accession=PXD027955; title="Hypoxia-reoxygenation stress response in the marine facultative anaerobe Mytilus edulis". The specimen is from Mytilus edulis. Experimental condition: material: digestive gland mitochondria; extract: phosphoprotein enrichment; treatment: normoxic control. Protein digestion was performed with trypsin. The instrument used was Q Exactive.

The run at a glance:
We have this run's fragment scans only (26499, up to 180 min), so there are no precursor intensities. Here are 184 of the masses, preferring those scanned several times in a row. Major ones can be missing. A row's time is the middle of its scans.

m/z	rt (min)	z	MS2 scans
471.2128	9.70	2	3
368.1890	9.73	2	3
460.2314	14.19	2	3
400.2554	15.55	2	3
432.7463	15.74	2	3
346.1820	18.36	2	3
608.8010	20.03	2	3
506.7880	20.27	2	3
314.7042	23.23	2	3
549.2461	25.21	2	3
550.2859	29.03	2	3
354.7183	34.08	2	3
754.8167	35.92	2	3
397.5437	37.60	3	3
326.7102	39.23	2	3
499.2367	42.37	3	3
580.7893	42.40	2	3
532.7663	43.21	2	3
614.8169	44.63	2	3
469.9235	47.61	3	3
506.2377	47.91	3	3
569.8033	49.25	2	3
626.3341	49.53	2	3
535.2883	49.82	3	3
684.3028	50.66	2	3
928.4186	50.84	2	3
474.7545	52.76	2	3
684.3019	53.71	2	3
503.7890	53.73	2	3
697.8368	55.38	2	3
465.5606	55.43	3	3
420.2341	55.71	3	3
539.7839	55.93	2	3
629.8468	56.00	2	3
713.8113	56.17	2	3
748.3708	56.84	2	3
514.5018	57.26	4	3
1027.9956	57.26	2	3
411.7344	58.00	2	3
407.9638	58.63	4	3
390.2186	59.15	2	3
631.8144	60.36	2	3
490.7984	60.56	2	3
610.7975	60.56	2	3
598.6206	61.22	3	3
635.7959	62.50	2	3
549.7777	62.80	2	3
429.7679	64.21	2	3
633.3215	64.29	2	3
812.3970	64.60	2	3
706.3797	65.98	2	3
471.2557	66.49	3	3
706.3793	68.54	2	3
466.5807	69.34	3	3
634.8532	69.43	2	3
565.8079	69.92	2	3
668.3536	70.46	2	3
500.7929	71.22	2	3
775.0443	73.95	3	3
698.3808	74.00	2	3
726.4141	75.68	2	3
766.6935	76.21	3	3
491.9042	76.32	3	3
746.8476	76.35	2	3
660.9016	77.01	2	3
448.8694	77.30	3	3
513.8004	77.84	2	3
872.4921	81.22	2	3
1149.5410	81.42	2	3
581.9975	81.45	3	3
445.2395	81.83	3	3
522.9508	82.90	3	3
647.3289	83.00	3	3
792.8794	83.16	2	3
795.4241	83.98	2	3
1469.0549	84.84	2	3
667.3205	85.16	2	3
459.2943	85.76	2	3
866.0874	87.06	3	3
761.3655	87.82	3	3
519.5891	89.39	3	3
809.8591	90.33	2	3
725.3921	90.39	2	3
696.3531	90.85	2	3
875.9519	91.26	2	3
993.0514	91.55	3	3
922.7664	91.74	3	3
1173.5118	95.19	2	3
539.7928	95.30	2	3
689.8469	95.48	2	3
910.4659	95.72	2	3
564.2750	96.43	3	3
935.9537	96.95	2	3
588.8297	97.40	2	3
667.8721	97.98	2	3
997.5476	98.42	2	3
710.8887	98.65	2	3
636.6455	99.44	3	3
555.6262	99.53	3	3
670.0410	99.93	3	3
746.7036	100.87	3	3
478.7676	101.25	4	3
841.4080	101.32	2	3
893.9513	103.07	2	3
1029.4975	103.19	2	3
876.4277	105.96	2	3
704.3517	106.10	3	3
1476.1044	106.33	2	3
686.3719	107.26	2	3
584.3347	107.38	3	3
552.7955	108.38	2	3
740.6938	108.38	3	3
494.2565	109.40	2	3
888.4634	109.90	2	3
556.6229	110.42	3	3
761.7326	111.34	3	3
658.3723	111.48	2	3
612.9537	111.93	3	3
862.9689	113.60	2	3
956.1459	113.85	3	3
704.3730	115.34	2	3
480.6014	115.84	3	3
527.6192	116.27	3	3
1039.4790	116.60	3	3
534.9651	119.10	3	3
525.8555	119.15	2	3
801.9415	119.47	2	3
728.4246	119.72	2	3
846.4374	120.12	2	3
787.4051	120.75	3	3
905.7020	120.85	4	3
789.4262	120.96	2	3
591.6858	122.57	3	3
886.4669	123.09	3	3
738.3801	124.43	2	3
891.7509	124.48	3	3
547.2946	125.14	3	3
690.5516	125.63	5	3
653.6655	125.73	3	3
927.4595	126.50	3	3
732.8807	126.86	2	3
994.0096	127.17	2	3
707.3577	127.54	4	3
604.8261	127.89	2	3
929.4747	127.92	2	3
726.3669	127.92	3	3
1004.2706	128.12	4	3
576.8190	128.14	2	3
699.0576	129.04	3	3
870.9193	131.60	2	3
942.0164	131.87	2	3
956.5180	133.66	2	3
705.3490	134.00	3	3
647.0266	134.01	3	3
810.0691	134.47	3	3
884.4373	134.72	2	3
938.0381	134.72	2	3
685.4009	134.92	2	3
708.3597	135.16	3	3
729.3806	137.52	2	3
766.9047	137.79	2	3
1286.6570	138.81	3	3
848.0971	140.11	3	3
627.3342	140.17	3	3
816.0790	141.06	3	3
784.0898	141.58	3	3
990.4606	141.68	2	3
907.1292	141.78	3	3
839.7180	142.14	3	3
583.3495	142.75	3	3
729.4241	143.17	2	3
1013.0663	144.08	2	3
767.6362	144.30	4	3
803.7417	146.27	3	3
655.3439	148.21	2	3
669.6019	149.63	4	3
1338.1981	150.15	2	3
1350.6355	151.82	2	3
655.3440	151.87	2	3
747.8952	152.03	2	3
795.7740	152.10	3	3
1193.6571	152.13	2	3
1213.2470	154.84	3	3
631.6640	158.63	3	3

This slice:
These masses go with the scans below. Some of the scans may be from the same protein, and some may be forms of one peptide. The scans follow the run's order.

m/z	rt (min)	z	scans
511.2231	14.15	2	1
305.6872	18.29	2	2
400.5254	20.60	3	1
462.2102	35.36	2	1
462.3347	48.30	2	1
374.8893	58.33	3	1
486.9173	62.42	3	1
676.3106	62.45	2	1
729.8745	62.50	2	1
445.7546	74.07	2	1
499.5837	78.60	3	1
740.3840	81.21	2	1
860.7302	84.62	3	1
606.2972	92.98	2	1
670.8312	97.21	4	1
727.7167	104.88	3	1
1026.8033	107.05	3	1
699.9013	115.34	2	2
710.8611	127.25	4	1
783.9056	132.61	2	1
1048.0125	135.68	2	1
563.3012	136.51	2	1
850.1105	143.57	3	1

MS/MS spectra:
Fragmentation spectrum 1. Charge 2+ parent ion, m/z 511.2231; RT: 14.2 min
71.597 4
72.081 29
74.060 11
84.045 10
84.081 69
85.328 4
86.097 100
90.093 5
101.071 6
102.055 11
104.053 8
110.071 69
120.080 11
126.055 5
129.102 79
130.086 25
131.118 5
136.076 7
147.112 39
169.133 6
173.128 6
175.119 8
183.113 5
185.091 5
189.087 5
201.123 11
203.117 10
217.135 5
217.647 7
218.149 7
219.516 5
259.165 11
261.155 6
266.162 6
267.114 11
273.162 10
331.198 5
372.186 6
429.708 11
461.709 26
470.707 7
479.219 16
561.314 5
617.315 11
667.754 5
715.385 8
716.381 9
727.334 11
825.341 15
Possible identities: unknown

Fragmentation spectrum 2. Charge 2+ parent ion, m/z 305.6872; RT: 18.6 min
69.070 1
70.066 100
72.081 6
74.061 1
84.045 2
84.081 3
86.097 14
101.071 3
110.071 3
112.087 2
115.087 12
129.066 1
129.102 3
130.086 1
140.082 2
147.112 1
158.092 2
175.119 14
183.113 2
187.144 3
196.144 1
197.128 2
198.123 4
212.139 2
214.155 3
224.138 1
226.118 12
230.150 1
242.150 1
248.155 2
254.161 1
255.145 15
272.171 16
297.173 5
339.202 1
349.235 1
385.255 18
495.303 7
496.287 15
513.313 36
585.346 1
Possible identities: unknown

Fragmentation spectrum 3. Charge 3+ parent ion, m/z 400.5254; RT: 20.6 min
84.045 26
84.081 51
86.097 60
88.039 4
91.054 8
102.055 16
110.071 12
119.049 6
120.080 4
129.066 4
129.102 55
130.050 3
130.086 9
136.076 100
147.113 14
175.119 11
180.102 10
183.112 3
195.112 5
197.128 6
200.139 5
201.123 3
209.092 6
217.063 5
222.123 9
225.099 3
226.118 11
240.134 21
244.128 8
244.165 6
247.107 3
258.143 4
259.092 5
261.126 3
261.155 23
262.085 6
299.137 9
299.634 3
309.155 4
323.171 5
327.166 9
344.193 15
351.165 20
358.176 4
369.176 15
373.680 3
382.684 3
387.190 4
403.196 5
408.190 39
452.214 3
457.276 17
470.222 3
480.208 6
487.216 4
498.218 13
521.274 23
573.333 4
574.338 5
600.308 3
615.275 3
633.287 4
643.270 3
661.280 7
Possible identities: {"EKEEYLM[Oxidation]NK": "confident"}
Source protein: Small ribosomal subunit protein uS15m (MEDL_26192, A0A8S3S193)
Marked peaks: Imm-Y at 136.076, Imm-L/I at 86.097, y1-H2O at 129.102, Imm-K-NH3 at 84.081, y3 at 408.190, Imm-E-H2O at 84.045, y4 at 521.274, y2 at 261.155, b2-H2O at 240.134, y4-CH4SO at 457.276, a1 at 102.055, b3-H2O at 369.176, y3-CH4SO at 344.193, y1 at 147.113, b4-H2O at 498.218, y1-NH3 at 130.086, y2-NH3 at 244.128, b5-H2O at 661.280, internal-M[Oxidation]N at 262.085, internal-EE at 259.092, b2 at 258.143, b3 at 387.190, internal-LM[Oxidation] at 261.126

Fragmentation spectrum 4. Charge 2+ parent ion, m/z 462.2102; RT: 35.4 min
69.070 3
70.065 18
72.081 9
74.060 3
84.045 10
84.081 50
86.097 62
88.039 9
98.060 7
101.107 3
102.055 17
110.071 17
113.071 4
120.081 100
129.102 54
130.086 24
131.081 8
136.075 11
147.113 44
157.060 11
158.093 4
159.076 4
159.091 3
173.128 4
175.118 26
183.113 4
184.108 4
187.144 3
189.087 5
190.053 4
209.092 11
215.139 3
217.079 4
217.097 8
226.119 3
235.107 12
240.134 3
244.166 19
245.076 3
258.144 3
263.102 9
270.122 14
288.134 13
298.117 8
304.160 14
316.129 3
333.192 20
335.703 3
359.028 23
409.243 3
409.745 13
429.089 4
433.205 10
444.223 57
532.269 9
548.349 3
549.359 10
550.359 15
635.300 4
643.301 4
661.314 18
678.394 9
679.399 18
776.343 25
Possible identities: {"FDEVEER": "confident"}
Source protein: Uncharacterized protein (MEDL_56158, A0A8S3UN10)
Marked peaks: Imm-F at 120.081, y1 at 175.118, y6 at 776.343, y5 at 661.314, Imm-E at 102.055, y2 at 304.160, a2 at 235.107, y3 at 433.205, Imm-E-H2O at 84.045, Imm-V at 72.081, y4 at 532.269, Imm-D at 88.039, b2 at 263.102, y1-NH3 at 158.093, y5-H2O at 643.301

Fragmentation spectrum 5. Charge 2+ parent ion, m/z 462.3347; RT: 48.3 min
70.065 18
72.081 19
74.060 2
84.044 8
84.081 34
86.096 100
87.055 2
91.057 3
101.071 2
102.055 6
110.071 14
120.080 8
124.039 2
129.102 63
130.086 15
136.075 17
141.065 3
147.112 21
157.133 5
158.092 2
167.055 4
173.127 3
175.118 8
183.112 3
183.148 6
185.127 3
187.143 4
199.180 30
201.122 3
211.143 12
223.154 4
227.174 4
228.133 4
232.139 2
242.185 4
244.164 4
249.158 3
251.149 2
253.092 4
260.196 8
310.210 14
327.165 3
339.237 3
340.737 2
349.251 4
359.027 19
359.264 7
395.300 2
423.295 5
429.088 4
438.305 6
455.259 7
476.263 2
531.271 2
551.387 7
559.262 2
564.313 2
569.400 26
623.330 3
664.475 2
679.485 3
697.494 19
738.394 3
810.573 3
Possible identities: {"LIKPIVLK": "confident"}
Source protein: Receptor expression-enhancing protein (MEDL_48386, A0A8S3TWG9)
Marked peaks: Imm-L/I at 86.096, y1-H2O at 129.102, Imm-K-NH3 at 84.081, a2 at 199.180, y5 at 569.400, y1 at 147.112, y6 at 697.494, Imm-V at 72.081, Imm-P at 70.065, y1-NH3 at 130.086, internal-PIV at 310.210, internal-PI at 211.143, y2 at 260.196, y3 at 359.264, internal-KPIV at 438.305, internal-PI-CO at 183.148, internal-PIVL at 423.295, b2 at 227.174, y6 2+ at 349.251, y2-H2O at 242.185, internal-IKP at 339.237, y7 at 810.573, y6-NH3 2+ at 340.737, b6 at 664.475

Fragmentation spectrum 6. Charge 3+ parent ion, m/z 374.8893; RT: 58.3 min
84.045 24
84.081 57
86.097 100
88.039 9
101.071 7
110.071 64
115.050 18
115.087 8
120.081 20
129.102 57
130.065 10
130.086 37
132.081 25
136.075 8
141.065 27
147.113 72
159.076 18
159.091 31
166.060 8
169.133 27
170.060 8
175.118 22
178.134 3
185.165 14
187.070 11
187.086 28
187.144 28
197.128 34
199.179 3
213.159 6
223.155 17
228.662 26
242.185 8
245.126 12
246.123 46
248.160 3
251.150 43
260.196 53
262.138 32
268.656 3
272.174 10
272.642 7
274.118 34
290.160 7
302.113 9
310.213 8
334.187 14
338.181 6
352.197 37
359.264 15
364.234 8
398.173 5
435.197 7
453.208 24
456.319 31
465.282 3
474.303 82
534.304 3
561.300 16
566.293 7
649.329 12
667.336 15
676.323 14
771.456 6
Possible identities: {"TIHLSDPVLK": "confident"}
Source protein: PEX11B (MEDL_18289, A0A8S3R3V8)
Marked peaks: Imm-L/I at 86.097, y1 at 147.113, Imm-H at 110.071, y1-H2O at 129.102, Imm-K-NH3 at 84.081, y2 at 260.196, b3 at 352.197, y1-NH3 at 130.086, b2-H2O at 197.128, y4 at 456.319, a2 at 187.144, y4 2+ at 228.662, internal-HLSD at 453.208, y3 at 359.264, b6 at 667.336, b3-H2O at 334.187, b6-H2O at 649.329, Imm-D at 88.039, internal-PVL at 310.213, internal-IHL at 364.234, y2-H2O at 242.185, y7 at 771.456, internal-HLS at 338.181, b5-H2O at 534.304, b4 at 465.282

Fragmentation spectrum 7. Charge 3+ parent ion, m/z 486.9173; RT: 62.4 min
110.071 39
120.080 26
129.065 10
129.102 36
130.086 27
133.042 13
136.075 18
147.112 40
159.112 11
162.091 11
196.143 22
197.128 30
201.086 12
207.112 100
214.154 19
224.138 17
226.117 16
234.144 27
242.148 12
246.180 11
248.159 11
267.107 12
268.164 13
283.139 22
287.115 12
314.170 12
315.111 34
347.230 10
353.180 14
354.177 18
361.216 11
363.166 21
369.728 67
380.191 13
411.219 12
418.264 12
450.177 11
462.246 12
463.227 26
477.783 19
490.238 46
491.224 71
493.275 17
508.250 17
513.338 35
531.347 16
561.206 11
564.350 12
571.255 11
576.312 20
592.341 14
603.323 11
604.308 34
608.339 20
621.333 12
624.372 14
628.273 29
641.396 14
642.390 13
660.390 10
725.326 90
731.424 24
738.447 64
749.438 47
Possible identities: {"QIEHLLPGC[Carbamidomethyl]YTK": "confident"}
Source protein: SLC30A5_7 (MEDL_24828, A0A8S3RVP8)
Marked peaks: y6 at 725.326, b4-NH3 at 491.224, b4-H2O at 490.238, y1 at 147.112, Imm-H at 110.071, y1-H2O at 129.102, internal-PGC[Carbamidomethyl] at 315.111, b5-NH3 at 604.308, y5 at 628.273, y1-NH3 at 130.086, y6 2+ at 363.166, a2 at 214.154, Imm-Y at 136.075, b2-H2O at 224.138, b4 at 508.250, internal-IEHL at 493.275, b3-H2O at 353.180, internal-LPG at 268.164, Imm-C(cam) at 133.042, internal-IEH at 380.191, y3 at 411.219, b5 at 621.333, b2 at 242.148, y4 at 571.255, y2 at 248.159, b5-H2O at 603.323

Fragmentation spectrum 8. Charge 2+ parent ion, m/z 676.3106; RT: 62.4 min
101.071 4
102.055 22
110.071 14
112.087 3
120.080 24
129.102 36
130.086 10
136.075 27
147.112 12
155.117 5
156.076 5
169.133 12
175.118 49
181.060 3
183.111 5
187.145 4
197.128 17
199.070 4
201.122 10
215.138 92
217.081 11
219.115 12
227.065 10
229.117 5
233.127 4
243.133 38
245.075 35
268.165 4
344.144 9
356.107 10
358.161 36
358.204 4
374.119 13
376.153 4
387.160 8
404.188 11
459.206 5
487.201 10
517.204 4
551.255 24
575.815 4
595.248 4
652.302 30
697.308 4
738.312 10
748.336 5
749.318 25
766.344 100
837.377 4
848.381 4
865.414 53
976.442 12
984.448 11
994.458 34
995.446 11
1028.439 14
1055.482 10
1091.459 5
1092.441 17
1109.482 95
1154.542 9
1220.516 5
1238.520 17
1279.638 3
Possible identities: {"LEDEVNTFNDR": "confident"}
Source protein: Septin (MEDL_22122, A0A8S3RF37)
Marked peaks: y6 at 766.344, y9 at 1109.482, a2 at 215.138, y7 at 865.414, y1 at 175.118, b2 at 243.133, b3 at 358.161, internal-ED at 245.075, y8 at 994.458, y5 at 652.302, y6-NH3 at 749.318, Imm-F at 120.080, y4 at 551.255, Imm-E at 102.055, y10 at 1238.520, internal-EDE at 374.119, y8-H2O at 976.442, y3 at 404.188, internal-ED-CO at 217.081, internal-ED-H2O at 227.065, b4 at 487.201, internal-EDE-H2O at 356.107, internal-EV-CO at 201.122, internal-DEV at 344.144, y3-NH3 at 387.160, y6-H2O at 748.336, a4 at 459.206, internal-EV at 229.117, y10-H2O at 1220.516, y7-NH3 at 848.381, Imm-R-NH3 at 112.087

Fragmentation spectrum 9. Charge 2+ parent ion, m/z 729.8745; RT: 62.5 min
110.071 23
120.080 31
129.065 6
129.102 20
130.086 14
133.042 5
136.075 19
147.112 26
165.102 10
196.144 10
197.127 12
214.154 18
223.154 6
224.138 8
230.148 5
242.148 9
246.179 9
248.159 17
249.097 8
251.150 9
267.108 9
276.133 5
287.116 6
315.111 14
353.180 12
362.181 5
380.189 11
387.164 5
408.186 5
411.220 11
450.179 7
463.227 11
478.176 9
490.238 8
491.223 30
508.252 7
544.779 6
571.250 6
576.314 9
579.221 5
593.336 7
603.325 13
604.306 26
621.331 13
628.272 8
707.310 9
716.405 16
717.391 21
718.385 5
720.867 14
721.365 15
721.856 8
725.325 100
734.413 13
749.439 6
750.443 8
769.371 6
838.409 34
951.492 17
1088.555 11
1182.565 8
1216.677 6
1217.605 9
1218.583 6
The same neutral mass as scan 7, in a different charge state and at about the same time. Shared peaks include scan 7's b4, b5, y1, y2, y3, y4, y5 and y6.
Possible identities: {"QIEHLLPGC[Carbamidomethyl]YTK": "confident"}
Source protein: SLC30A5_7 (MEDL_24828, A0A8S3RVP8)
Marked peaks: y6 at 725.325, y7 at 838.409, b4-NH3 at 491.223, b5-NH3 at 604.306, y1 at 147.112, Imm-H at 110.071, b6-NH3 at 717.391, y1-H2O at 129.102, Imm-Y at 136.075, a2 at 214.154, y8 at 951.492, y2 at 248.159, b6-H2O at 716.405, precursor-NH3 2+ at 721.365, precursor-H2O 2+ at 720.867, internal-PGC[Carbamidomethyl] at 315.111, y1-NH3 at 130.086, b5 at 621.331, b6 at 734.413, b5-H2O at 603.325, b3-H2O at 353.180, y9 at 1088.555, internal-IEH at 380.189, y3 at 411.220, internal-EH at 267.108, internal-HL at 251.150, y6-H2O at 707.310, y10 at 1217.605, internal-PGC[Carbamidomethyl]Y at 478.176, b2 at 242.148, b2-H2O at 224.138, y5 at 628.272, b4-H2O at 490.238, internal-EH-H2O at 249.097, b4 at 508.252, a5 at 593.336, y9 2+ at 544.779, internal-HL-CO at 223.154, y4 at 571.250, Imm-C(cam) at 133.042, y2-H2O at 230.148, internal-PGC[Carbamidomethyl]YT at 579.221, internal-IEH-H2O at 362.181

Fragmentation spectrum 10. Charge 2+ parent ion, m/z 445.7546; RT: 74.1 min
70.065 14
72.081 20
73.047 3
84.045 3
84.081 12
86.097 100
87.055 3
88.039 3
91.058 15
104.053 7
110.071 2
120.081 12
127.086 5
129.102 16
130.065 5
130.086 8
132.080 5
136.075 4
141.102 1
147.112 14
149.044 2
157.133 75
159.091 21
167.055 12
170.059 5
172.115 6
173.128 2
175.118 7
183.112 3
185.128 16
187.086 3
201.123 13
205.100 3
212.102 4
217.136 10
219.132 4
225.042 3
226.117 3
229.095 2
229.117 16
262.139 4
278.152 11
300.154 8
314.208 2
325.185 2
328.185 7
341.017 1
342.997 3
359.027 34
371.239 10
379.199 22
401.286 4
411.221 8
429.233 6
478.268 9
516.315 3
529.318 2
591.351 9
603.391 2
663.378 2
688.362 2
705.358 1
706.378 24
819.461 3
Possible identities: {"ALDLVTMK": "confident"}
Source protein: Septin (MEDL_22122, A0A8S3RF37)
Marked peaks: Imm-L/I at 86.097, a2 at 157.133, y6 at 706.378, y3 at 379.199, Imm-V at 72.081, y1-H2O at 129.102, internal-LD at 229.117, b2 at 185.128, y1 at 147.112, internal-VT at 201.123, Imm-K-NH3 at 84.081, y2 at 278.152, y5 at 591.351, y4 at 478.268, y1-NH3 at 130.086, b3 at 300.154, Imm-M at 104.053, internal-DLV at 328.185, internal-DLVT at 429.233, internal-VT-H2O at 183.112, Imm-D at 88.039, y7 at 819.461, y6-H2O at 688.362, internal-VT-CO at 173.128, internal-LVT at 314.208

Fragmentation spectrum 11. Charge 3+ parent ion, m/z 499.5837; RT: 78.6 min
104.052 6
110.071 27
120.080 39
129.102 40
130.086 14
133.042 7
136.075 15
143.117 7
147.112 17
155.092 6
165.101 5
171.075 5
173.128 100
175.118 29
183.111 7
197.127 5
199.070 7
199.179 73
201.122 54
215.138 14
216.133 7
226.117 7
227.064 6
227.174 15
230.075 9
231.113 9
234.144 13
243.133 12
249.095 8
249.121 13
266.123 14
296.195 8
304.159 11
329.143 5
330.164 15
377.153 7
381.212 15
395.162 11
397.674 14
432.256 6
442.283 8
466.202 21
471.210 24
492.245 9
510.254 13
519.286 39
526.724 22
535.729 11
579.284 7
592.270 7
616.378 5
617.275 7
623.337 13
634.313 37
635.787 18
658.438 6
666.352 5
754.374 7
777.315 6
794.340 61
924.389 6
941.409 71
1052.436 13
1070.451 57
Possible identities: {"LLSLEFC[Carbamidomethyl]DSKER": "confident"}
Source protein: Small ribosomal subunit protein uS15m (MEDL_26192, A0A8S3S193)
Marked peaks: internal-LS-CO at 173.128, a2 at 199.179, y7 at 941.409, y6 at 794.340, y8 at 1070.451, internal-LS at 201.122, Imm-F at 120.080, y4 at 519.286, y5 at 634.313, y1 at 175.118, y7 2+ at 471.210, y8-H2O 2+ at 526.724, y10 2+ at 635.787, b2 at 227.174, internal-SLE at 330.164, y6 2+ at 397.674, internal-LE-CO at 215.138, y8-H2O at 1052.436, internal-LE at 243.133, y8 2+ at 535.729, y2 at 304.159, b3-H2O at 296.195, Imm-C(cam) at 133.042, internal-SK at 216.133, y9 2+ at 592.270, internal-LS-H2O at 183.111, y3 at 432.256, y7-NH3 at 924.389, y6-NH3 at 777.315

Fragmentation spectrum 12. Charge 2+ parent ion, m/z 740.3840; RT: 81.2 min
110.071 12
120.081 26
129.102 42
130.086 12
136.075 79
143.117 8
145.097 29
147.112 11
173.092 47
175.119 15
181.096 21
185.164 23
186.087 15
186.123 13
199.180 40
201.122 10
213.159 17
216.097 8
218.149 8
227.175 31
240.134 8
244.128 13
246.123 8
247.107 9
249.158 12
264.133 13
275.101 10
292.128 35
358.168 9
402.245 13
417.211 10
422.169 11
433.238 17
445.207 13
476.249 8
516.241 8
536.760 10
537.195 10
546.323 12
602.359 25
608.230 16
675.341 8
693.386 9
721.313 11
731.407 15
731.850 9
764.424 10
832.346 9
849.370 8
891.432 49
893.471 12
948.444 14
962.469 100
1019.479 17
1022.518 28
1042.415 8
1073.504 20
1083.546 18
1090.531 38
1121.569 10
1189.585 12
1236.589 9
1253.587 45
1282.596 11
Possible identities: {"ILYQAC[Carbamidomethyl]ESILNR": "confident"}
Source protein: G domain-containing protein (MEDL_34091, A0A8S3SHS8)
Marked peaks: y8 at 962.469, Imm-Y at 136.075, y7 at 891.432, y10 at 1253.587, a2 at 199.180, y9 at 1090.531, b2 at 227.175, y5 at 602.359, y9-NH3 at 1073.504, y1 at 175.119, y6 at 731.407, y3 at 402.245, internal-SI at 201.122, y9-H2O 2+ at 536.760, internal-LYQA at 476.249
Further peaks fit a co-eluting peptide: QYGLAVQIADC[Carbamidomethyl]DK/2 at m/z 740.86, with y1 at 147.112, b2 at 292.128, y3 at 422.169, y4 at 537.195, y5 at 608.230, y6 at 721.313, y7 at 849.370, y8 at 948.444, y9 at 1019.479, y11 at 1189.585

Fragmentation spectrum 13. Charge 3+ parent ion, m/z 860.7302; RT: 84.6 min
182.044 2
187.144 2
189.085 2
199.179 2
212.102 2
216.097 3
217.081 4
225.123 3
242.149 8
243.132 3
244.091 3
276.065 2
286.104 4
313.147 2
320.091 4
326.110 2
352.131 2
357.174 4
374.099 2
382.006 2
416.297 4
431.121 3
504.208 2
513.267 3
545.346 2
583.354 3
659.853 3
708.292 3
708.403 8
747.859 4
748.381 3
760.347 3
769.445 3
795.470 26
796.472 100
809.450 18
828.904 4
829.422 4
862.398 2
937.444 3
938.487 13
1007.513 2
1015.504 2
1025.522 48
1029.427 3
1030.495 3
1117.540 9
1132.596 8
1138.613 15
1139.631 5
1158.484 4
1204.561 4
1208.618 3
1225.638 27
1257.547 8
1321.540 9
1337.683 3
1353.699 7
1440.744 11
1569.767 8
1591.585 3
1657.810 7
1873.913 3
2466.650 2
Possible identities: {"LQDM[Oxidation]GFSESESQSLSETYELKR": "confident"}
Source protein: Septin (MEDL_22122, A0A8S3RF37)
Marked peaks: y8 at 1025.522, y10 at 1225.638, y6 at 809.450, y9 at 1138.613, y7 at 938.487, y12 at 1440.744, y5 at 708.403, b2 at 242.149, y13 at 1569.767, y11 at 1353.699, b3 at 357.174, internal-DM[Oxidation]G at 320.091, internal-SE at 217.081, y3 at 416.297, y14 2+ at 828.904, internal-EL at 243.132, b6 at 708.292, internal-SQ at 216.097, b2-NH3 at 225.123, y8 2+ at 513.267, internal-QD at 244.091, y10-NH3 at 1208.618, y8-H2O at 1007.513, b4 at 504.208, y4 at 545.346, internal-SE-CO at 189.085, internal-M[Oxidation]GF at 352.131

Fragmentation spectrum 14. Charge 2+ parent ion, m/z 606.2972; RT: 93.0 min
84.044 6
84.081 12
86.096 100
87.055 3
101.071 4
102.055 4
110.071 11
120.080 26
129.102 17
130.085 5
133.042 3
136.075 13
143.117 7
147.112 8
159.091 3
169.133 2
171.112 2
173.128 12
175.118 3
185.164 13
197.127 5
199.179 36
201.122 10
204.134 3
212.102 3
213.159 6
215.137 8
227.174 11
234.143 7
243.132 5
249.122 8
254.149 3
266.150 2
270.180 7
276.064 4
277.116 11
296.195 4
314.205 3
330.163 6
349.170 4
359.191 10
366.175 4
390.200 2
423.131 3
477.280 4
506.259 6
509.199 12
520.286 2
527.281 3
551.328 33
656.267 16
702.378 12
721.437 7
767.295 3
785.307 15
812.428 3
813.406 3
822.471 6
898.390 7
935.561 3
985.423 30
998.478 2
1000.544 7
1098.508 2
Compared with scan 11, this peptide measures about 285.15 Da lighter. The peaks in common include that scan's b2. Moved by the same mass: scan 11's y3 to 147.112 (y1 here), y4 to 234.143 (y2 here), y5 to 349.170 (y3 here), y6 to 509.199 (y4 here), y7 to 656.267 (y5 here).
Possible identities: {"LLSLEFC[Carbamidomethyl]DSK": "fairly confident"}
Source protein: Small ribosomal subunit protein uS15m (MEDL_26192, A0A8S3S193)
Marked peaks: Imm-L/I at 86.096, a2 at 199.179, y8 at 985.423, Imm-F at 120.080, y1-H2O at 129.102, y5 at 656.267, y6 at 785.307, internal-LS-CO at 173.128, Imm-K-NH3 at 84.081, y4 at 509.199, b2 at 227.174, internal-EF at 277.116, internal-LS at 201.122, y1 at 147.112, internal-LE-CO at 215.137, internal-EF-CO at 249.122, y2 at 234.143, y7 at 898.390, Imm-E-H2O at 84.044, internal-SLE at 330.163, y1-NH3 at 130.085, internal-LE at 243.132, y3 at 349.170, Imm-E at 102.055, b3-H2O at 296.195, internal-C[Carbamidomethyl]D at 276.064, Imm-C(cam) at 133.042, b3 at 314.205, y6-H2O at 767.295, internal-FC[Carbamidomethyl]D at 423.131, internal-LEF at 390.200, y9 at 1098.508

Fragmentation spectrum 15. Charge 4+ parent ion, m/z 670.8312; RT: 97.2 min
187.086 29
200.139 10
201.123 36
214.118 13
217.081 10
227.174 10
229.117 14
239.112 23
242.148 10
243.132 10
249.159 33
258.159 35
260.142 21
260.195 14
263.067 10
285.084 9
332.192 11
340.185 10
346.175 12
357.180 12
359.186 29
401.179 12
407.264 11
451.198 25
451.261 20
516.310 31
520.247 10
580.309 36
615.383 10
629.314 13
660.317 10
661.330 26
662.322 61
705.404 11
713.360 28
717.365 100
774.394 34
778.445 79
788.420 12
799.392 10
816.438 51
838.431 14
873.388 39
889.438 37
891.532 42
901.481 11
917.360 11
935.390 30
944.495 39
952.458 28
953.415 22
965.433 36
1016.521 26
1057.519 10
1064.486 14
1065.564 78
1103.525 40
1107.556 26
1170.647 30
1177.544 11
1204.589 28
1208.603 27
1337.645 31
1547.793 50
Possible identities: {"VWDLQM[Oxidation]DTKPIETYQVHEYLR": "confident"}
Source protein: Serine/threonine-protein phosphatase 2A 55 kDa regulatory subunit B (MEDL_49686, A0A8S3U191)
Marked peaks: y5 at 717.365, y6 at 816.438, y12 at 1547.793, y7 at 944.495, y4 at 580.309, a2 at 258.159, y12 2+ at 774.394, y10 at 1337.645, y5 2+ at 359.186, y9 at 1208.603, y8 at 1107.556, y3 at 451.261, y13 2+ at 838.431, b3 at 401.179, y10-H2O 2+ at 660.317, internal-PIE at 340.185

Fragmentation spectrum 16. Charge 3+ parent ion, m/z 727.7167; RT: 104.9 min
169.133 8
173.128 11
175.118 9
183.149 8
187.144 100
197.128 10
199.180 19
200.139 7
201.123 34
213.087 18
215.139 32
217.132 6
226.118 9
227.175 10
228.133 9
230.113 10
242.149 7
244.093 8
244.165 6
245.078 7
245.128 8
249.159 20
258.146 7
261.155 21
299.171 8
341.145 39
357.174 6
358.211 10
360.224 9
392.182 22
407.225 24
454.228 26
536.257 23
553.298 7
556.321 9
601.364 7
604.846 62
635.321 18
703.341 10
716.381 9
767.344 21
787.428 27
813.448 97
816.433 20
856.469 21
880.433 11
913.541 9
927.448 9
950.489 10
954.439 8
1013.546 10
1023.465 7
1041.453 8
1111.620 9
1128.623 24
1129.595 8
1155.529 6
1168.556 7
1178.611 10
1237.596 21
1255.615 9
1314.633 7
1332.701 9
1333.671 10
Possible identities: {"TLNLNGHVGFDSLPDQLVNK": "fairly confident"}
Source protein: Septin (MEDL_22122, A0A8S3RF37)
Marked peaks: a2 at 187.144, y7 at 813.448, internal-PDQ at 341.145, b2 at 215.139, internal-LPDQ at 454.228, y7 2+ at 407.225, b12-H2O at 1237.596, y2 at 261.155, b2-H2O at 197.128, y9 at 1013.546, y3 at 360.224, y6 at 716.381, b12 at 1255.615, y12 at 1332.701, b11 at 1168.556, y5 at 601.364, internal-PDQLV at 553.298, internal-DQL at 357.174

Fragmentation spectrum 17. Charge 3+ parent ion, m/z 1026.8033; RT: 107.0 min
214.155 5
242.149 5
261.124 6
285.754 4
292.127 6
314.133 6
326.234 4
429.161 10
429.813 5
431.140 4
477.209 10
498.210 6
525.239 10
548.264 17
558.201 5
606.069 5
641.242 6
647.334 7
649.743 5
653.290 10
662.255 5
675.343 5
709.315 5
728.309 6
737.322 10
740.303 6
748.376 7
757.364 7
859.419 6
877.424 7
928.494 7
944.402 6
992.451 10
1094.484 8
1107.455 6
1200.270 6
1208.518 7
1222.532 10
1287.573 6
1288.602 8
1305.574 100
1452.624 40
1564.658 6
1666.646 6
Possible identities: {"IM[Oxidation]SELM[Oxidation]SNGVQIYQFPTDDETVADTNK": "confident"}
Source protein: Septin (MEDL_22122, A0A8S3RF37)
Marked peaks: y12 at 1305.574, y13 at 1452.624, y5 at 548.264, b4 at 477.209, y12 2+ at 653.290, internal-PTDD at 429.161, b11 at 1222.532, y9 at 992.451, b6 at 737.322, b10 at 1094.484, y11 at 1208.518, y8 at 877.424, y6 at 647.334, y7 at 748.376, y8-H2O at 859.419, internal-YQ at 292.127, y10 at 1107.455, b2 at 261.124, y12-H2O at 1287.573, internal-PTD at 314.133, internal-QI-CO at 214.155, internal-QI at 242.149, internal-PTDDE at 558.201

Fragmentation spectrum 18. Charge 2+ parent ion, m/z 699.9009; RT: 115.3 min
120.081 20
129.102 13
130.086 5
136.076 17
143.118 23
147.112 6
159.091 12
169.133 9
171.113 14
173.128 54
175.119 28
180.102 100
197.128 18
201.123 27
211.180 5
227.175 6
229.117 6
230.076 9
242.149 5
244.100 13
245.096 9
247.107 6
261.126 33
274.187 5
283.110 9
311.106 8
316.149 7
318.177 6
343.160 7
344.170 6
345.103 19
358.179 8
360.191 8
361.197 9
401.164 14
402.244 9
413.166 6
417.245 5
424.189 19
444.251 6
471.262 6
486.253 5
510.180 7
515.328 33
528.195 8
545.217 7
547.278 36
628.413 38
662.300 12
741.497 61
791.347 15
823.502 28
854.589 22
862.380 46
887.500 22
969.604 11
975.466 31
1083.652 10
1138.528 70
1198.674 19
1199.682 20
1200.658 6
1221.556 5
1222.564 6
Possible identities: {"SLDNDILILQVR": "confident"}
Source protein: G domain-containing protein (MEDL_34091, A0A8S3SHS8)
Marked peaks: y6 at 741.497, a2 at 173.128, y5 at 628.413, y4 at 515.328, y1 at 175.119, b2 at 201.123, y10 13C at 1199.682, y10 at 1198.674, internal-DND at 345.103, y8 at 969.604, y9 at 1083.652, y3 at 402.244, b5-NH3 at 528.195, b5 at 545.217, b3 at 316.149, internal-LDN at 343.160, b4-NH3 at 413.166, y2 at 274.187
Further peaks fit a co-eluting peptide: IM[Oxidation]YLAEDWWR/2 at m/z 699.83, with b2 at 261.126, y2 at 361.197, b3 at 424.189, y3 at 547.278, y4 at 662.300, y5 at 791.347, y6 at 862.380, y7 at 975.466, y8 at 1138.528

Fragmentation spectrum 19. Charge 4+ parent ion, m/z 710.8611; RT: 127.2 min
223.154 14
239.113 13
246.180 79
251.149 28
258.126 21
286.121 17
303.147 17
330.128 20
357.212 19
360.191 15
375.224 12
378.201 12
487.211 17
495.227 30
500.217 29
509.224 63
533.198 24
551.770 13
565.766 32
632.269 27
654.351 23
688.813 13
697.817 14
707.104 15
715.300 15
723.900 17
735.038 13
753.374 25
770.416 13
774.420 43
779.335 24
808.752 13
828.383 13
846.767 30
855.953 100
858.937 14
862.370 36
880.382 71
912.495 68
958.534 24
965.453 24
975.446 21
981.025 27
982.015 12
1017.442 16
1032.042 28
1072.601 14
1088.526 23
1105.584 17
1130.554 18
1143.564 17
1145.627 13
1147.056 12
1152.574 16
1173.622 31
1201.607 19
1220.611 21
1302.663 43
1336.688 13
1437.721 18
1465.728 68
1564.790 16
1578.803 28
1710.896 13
Possible identities: no confident match

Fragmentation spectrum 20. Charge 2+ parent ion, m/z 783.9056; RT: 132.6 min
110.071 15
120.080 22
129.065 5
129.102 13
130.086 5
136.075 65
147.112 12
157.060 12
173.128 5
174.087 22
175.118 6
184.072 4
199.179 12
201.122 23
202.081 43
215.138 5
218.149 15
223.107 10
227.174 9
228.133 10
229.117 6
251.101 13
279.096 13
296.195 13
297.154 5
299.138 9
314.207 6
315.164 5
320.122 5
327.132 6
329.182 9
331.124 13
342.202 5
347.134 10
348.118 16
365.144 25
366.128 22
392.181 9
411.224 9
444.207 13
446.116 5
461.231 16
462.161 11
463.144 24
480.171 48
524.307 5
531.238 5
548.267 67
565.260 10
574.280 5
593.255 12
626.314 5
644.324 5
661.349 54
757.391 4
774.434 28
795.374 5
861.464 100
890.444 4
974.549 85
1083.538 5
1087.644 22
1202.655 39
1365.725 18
Possible identities: {"NSYDILSIISNEAK": "confident"}
Source protein: PEX11B (MEDL_18289, A0A8S3R3V8)
Marked peaks: y8 at 861.464, y9 at 974.549, y5 at 548.267, Imm-Y at 136.075, y6 at 661.349, b4 at 480.171, b2 at 202.081, y11 at 1202.655, y7 at 774.434, b3 at 365.144, b4-NH3 at 463.144, y2-NH3 at 201.122, a2 at 174.087, internal-SYD at 366.128, y12 at 1365.725, b3-NH3 at 348.118, y4 at 461.231, y2 at 218.149, internal-SY at 251.101, internal-SNE at 331.124, y1-H2O at 129.102, internal-YD at 279.096, internal-ILS-H2O at 296.195, y4-NH3 at 444.207, b5 at 593.255, internal-IL-CO at 199.179, y1 at 147.112, b4-H2O at 462.161, a5 at 565.260, b3-H2O at 347.134, internal-SY-CO at 223.107, internal-YDI at 392.181, y3-H2O at 329.182, internal-IL at 227.174, internal-ILS at 314.207, internal-DI at 229.117, y5-NH3 at 531.238, y1-NH3 at 130.086, internal-ISN at 315.164, internal-DIL at 342.202, y6-NH3 at 644.324, internal-ISN-H2O at 297.154, b2-H2O at 184.072

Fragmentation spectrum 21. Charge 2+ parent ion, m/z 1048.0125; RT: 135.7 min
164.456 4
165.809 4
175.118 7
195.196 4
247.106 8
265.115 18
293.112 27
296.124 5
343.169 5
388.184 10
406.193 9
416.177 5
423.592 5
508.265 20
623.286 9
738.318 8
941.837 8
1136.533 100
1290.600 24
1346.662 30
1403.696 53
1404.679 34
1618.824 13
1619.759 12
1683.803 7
Possible identities: {"EYIASQGPIPSTIDDFWR": "confident"}
Source protein: Protein-tyrosine-phosphatase (MEDL_45796, A0A8S3TI27)
Marked peaks: y9 at 1136.533, y12 at 1403.696, y11 at 1346.662, b2 at 293.112, y3 at 508.265, a2 at 265.115, b3-H2O at 388.184, y4 at 623.286, b3 at 406.193, y5 at 738.318, y1 at 175.118

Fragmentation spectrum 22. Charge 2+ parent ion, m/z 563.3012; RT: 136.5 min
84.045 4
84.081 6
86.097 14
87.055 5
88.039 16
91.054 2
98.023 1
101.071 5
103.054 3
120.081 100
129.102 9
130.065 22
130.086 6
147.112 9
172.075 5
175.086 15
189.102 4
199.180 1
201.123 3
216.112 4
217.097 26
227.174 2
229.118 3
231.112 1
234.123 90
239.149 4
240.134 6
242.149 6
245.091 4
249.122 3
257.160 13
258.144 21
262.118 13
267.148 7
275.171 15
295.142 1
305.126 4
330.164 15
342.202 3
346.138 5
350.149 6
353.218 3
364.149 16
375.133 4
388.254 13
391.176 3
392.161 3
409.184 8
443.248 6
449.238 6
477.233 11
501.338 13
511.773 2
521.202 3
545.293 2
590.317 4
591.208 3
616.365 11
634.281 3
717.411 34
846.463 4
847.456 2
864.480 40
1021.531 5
Possible identities: {"NFFTDLLQK": "confident"}
Source protein: Receptor expression-enhancing protein (MEDL_48386, A0A8S3TWG9)
Marked peaks: Imm-F at 120.081, a2 at 234.123, y7 at 864.480, y6 at 717.411, y2-NH3 at 258.144, Imm-D at 88.039, internal-FTD at 364.149, y2 at 275.171, internal-TDL at 330.164, Imm-L/I at 86.097, b2 at 262.118, y2-H2O at 257.160, y3 at 388.254, y4 at 501.338, internal-FTDL at 477.233, y5 at 616.365, y1-H2O at 129.102, y1 at 147.112, b3 at 409.184, internal-FF-CO at 267.148, internal-TDLL at 443.248, internal-LQ at 242.149, y1-NH3 at 130.086, Imm-K-NH3 at 84.081, a1 at 87.055, internal-FTD-H2O at 346.138, Imm-Q at 101.071, b2-NH3 at 245.091, y7-H2O at 846.463, Imm-Q-NH3 at 84.045, internal-DL at 229.118, internal-FT at 249.122, internal-DLL at 342.202, b3-NH3 at 392.161, b3-H2O at 391.176, internal-DL-CO at 201.123, y7-NH3 at 847.456, internal-LL at 227.174, internal-FF at 295.142, internal-FT-H2O at 231.112, internal-LL-CO at 199.180

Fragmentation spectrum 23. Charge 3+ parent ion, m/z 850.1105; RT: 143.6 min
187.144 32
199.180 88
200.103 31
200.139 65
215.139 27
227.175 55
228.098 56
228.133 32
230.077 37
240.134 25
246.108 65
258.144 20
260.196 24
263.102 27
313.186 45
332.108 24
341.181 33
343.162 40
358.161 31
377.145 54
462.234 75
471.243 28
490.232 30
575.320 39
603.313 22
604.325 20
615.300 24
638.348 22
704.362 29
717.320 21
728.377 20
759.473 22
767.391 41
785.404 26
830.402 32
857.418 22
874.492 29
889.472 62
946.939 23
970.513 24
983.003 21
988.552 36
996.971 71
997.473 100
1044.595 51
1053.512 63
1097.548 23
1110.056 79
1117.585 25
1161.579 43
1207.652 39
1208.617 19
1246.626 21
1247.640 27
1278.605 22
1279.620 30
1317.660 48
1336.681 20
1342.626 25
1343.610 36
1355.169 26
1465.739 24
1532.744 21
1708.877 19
Possible identities: {"ILEDIEKEIEEYGLDKEEILK": "confident"}
Source protein: Small ribosomal subunit protein uS15m (MEDL_26192, A0A8S3S193)
Marked peaks: a2 at 199.180, b2 at 227.175, y9 at 1044.595, y19 2+ at 1161.579, y10 at 1207.652, y3 2+ at 187.144, internal-LED at 358.161, y7 at 874.492, b4 at 471.243, y12 at 1465.739, b8 at 970.513, y2 at 260.196, y16 2+ at 983.003, y10 2+ at 604.325

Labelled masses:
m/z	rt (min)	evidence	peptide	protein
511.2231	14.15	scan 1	unknown	-
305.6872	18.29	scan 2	unknown	-
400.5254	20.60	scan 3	EKEEYLM[Oxidation]NK	Small ribosomal subunit protein uS15m (A0A8S3S193)
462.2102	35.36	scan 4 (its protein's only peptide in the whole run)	FDEVEER	Uncharacterized protein (A0A8S3UN10) (rests on one peptide)
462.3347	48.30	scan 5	LIKPIVLK	Receptor expression-enhancing protein (A0A8S3TWG9)
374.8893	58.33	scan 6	TIHLSDPVLK	PEX11B (A0A8S3R3V8)
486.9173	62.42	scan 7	QIEHLLPGC[Carbamidomethyl]YTK	SLC30A5_7 (A0A8S3RVP8)
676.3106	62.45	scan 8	LEDEVNTFNDR	Septin (A0A8S3RF37)
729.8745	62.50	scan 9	QIEHLLPGC[Carbamidomethyl]YTK	SLC30A5_7 (A0A8S3RVP8)
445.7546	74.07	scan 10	ALDLVTMK	Septin (A0A8S3RF37)
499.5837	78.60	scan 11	LLSLEFC[Carbamidomethyl]DSKER	Small ribosomal subunit protein uS15m (A0A8S3S193)
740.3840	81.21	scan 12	ILYQAC[Carbamidomethyl]ESILNR	G domain-containing protein (A0A8S3SHS8)
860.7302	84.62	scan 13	LQDM[Oxidation]GFSESESQSLSETYELKR	Septin (A0A8S3RF37)
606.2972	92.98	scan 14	LLSLEFC[Carbamidomethyl]DSK	Small ribosomal subunit protein uS15m (A0A8S3S193)
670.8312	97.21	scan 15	VWDLQM[Oxidation]DTKPIETYQVHEYLR	Serine/threonine-protein phosphatase 2A 55 kDa regulatory subunit B (A0A8S3U191)
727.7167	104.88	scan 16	TLNLNGHVGFDSLPDQLVNK	Septin (A0A8S3RF37)
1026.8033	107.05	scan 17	IM[Oxidation]SELM[Oxidation]SNGVQIYQFPTDDETVADTNK	Septin (A0A8S3RF37)
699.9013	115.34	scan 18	SLDNDILILQVR	G domain-containing protein (A0A8S3SHS8)
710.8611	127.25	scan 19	unknown	-
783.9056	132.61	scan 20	NSYDILSIISNEAK	PEX11B (A0A8S3R3V8)
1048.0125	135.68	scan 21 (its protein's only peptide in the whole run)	EYIASQGPIPSTIDDFWR	Protein-tyrosine-phosphatase (A0A8S3TI27) (rests on one peptide)
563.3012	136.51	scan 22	NFFTDLLQK	Receptor expression-enhancing protein (A0A8S3TWG9)
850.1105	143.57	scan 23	ILEDIEKEIEEYGLDKEEILK	Small ribosomal subunit protein uS15m (A0A8S3S193)

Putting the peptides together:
- Scans 3, 11, 14 and 23: 4 peptides of Small ribosomal subunit protein uS15m (MEDL_26192, A0A8S3S193). These scans cover residues 115-126, 253-261 and 264-284 of its 323 residues.
- Scans 5 and 22: 2 peptides of Receptor expression-enhancing protein (MEDL_48386, A0A8S3TWG9). These scans cover residues 24-32 and 147-154 of its 200 residues.
- Scans 6 and 20: 2 peptides of PEX11B (MEDL_18289, A0A8S3R3V8). These scans cover residues 21-30 and 84-97 of its 191 residues.
- Scans 8, 10, 13, 16 and 17: 5 peptides of Septin (MEDL_22122, A0A8S3RF37). These scans cover residues 50-69, 163-170, 200-226, 302-323 and 384-394 of its 411 residues.
- Scans 12 and 18: 2 peptides of G domain-containing protein (MEDL_34091, A0A8S3SHS8). These scans cover residues 253-264 and 336-347 of its 354 residues.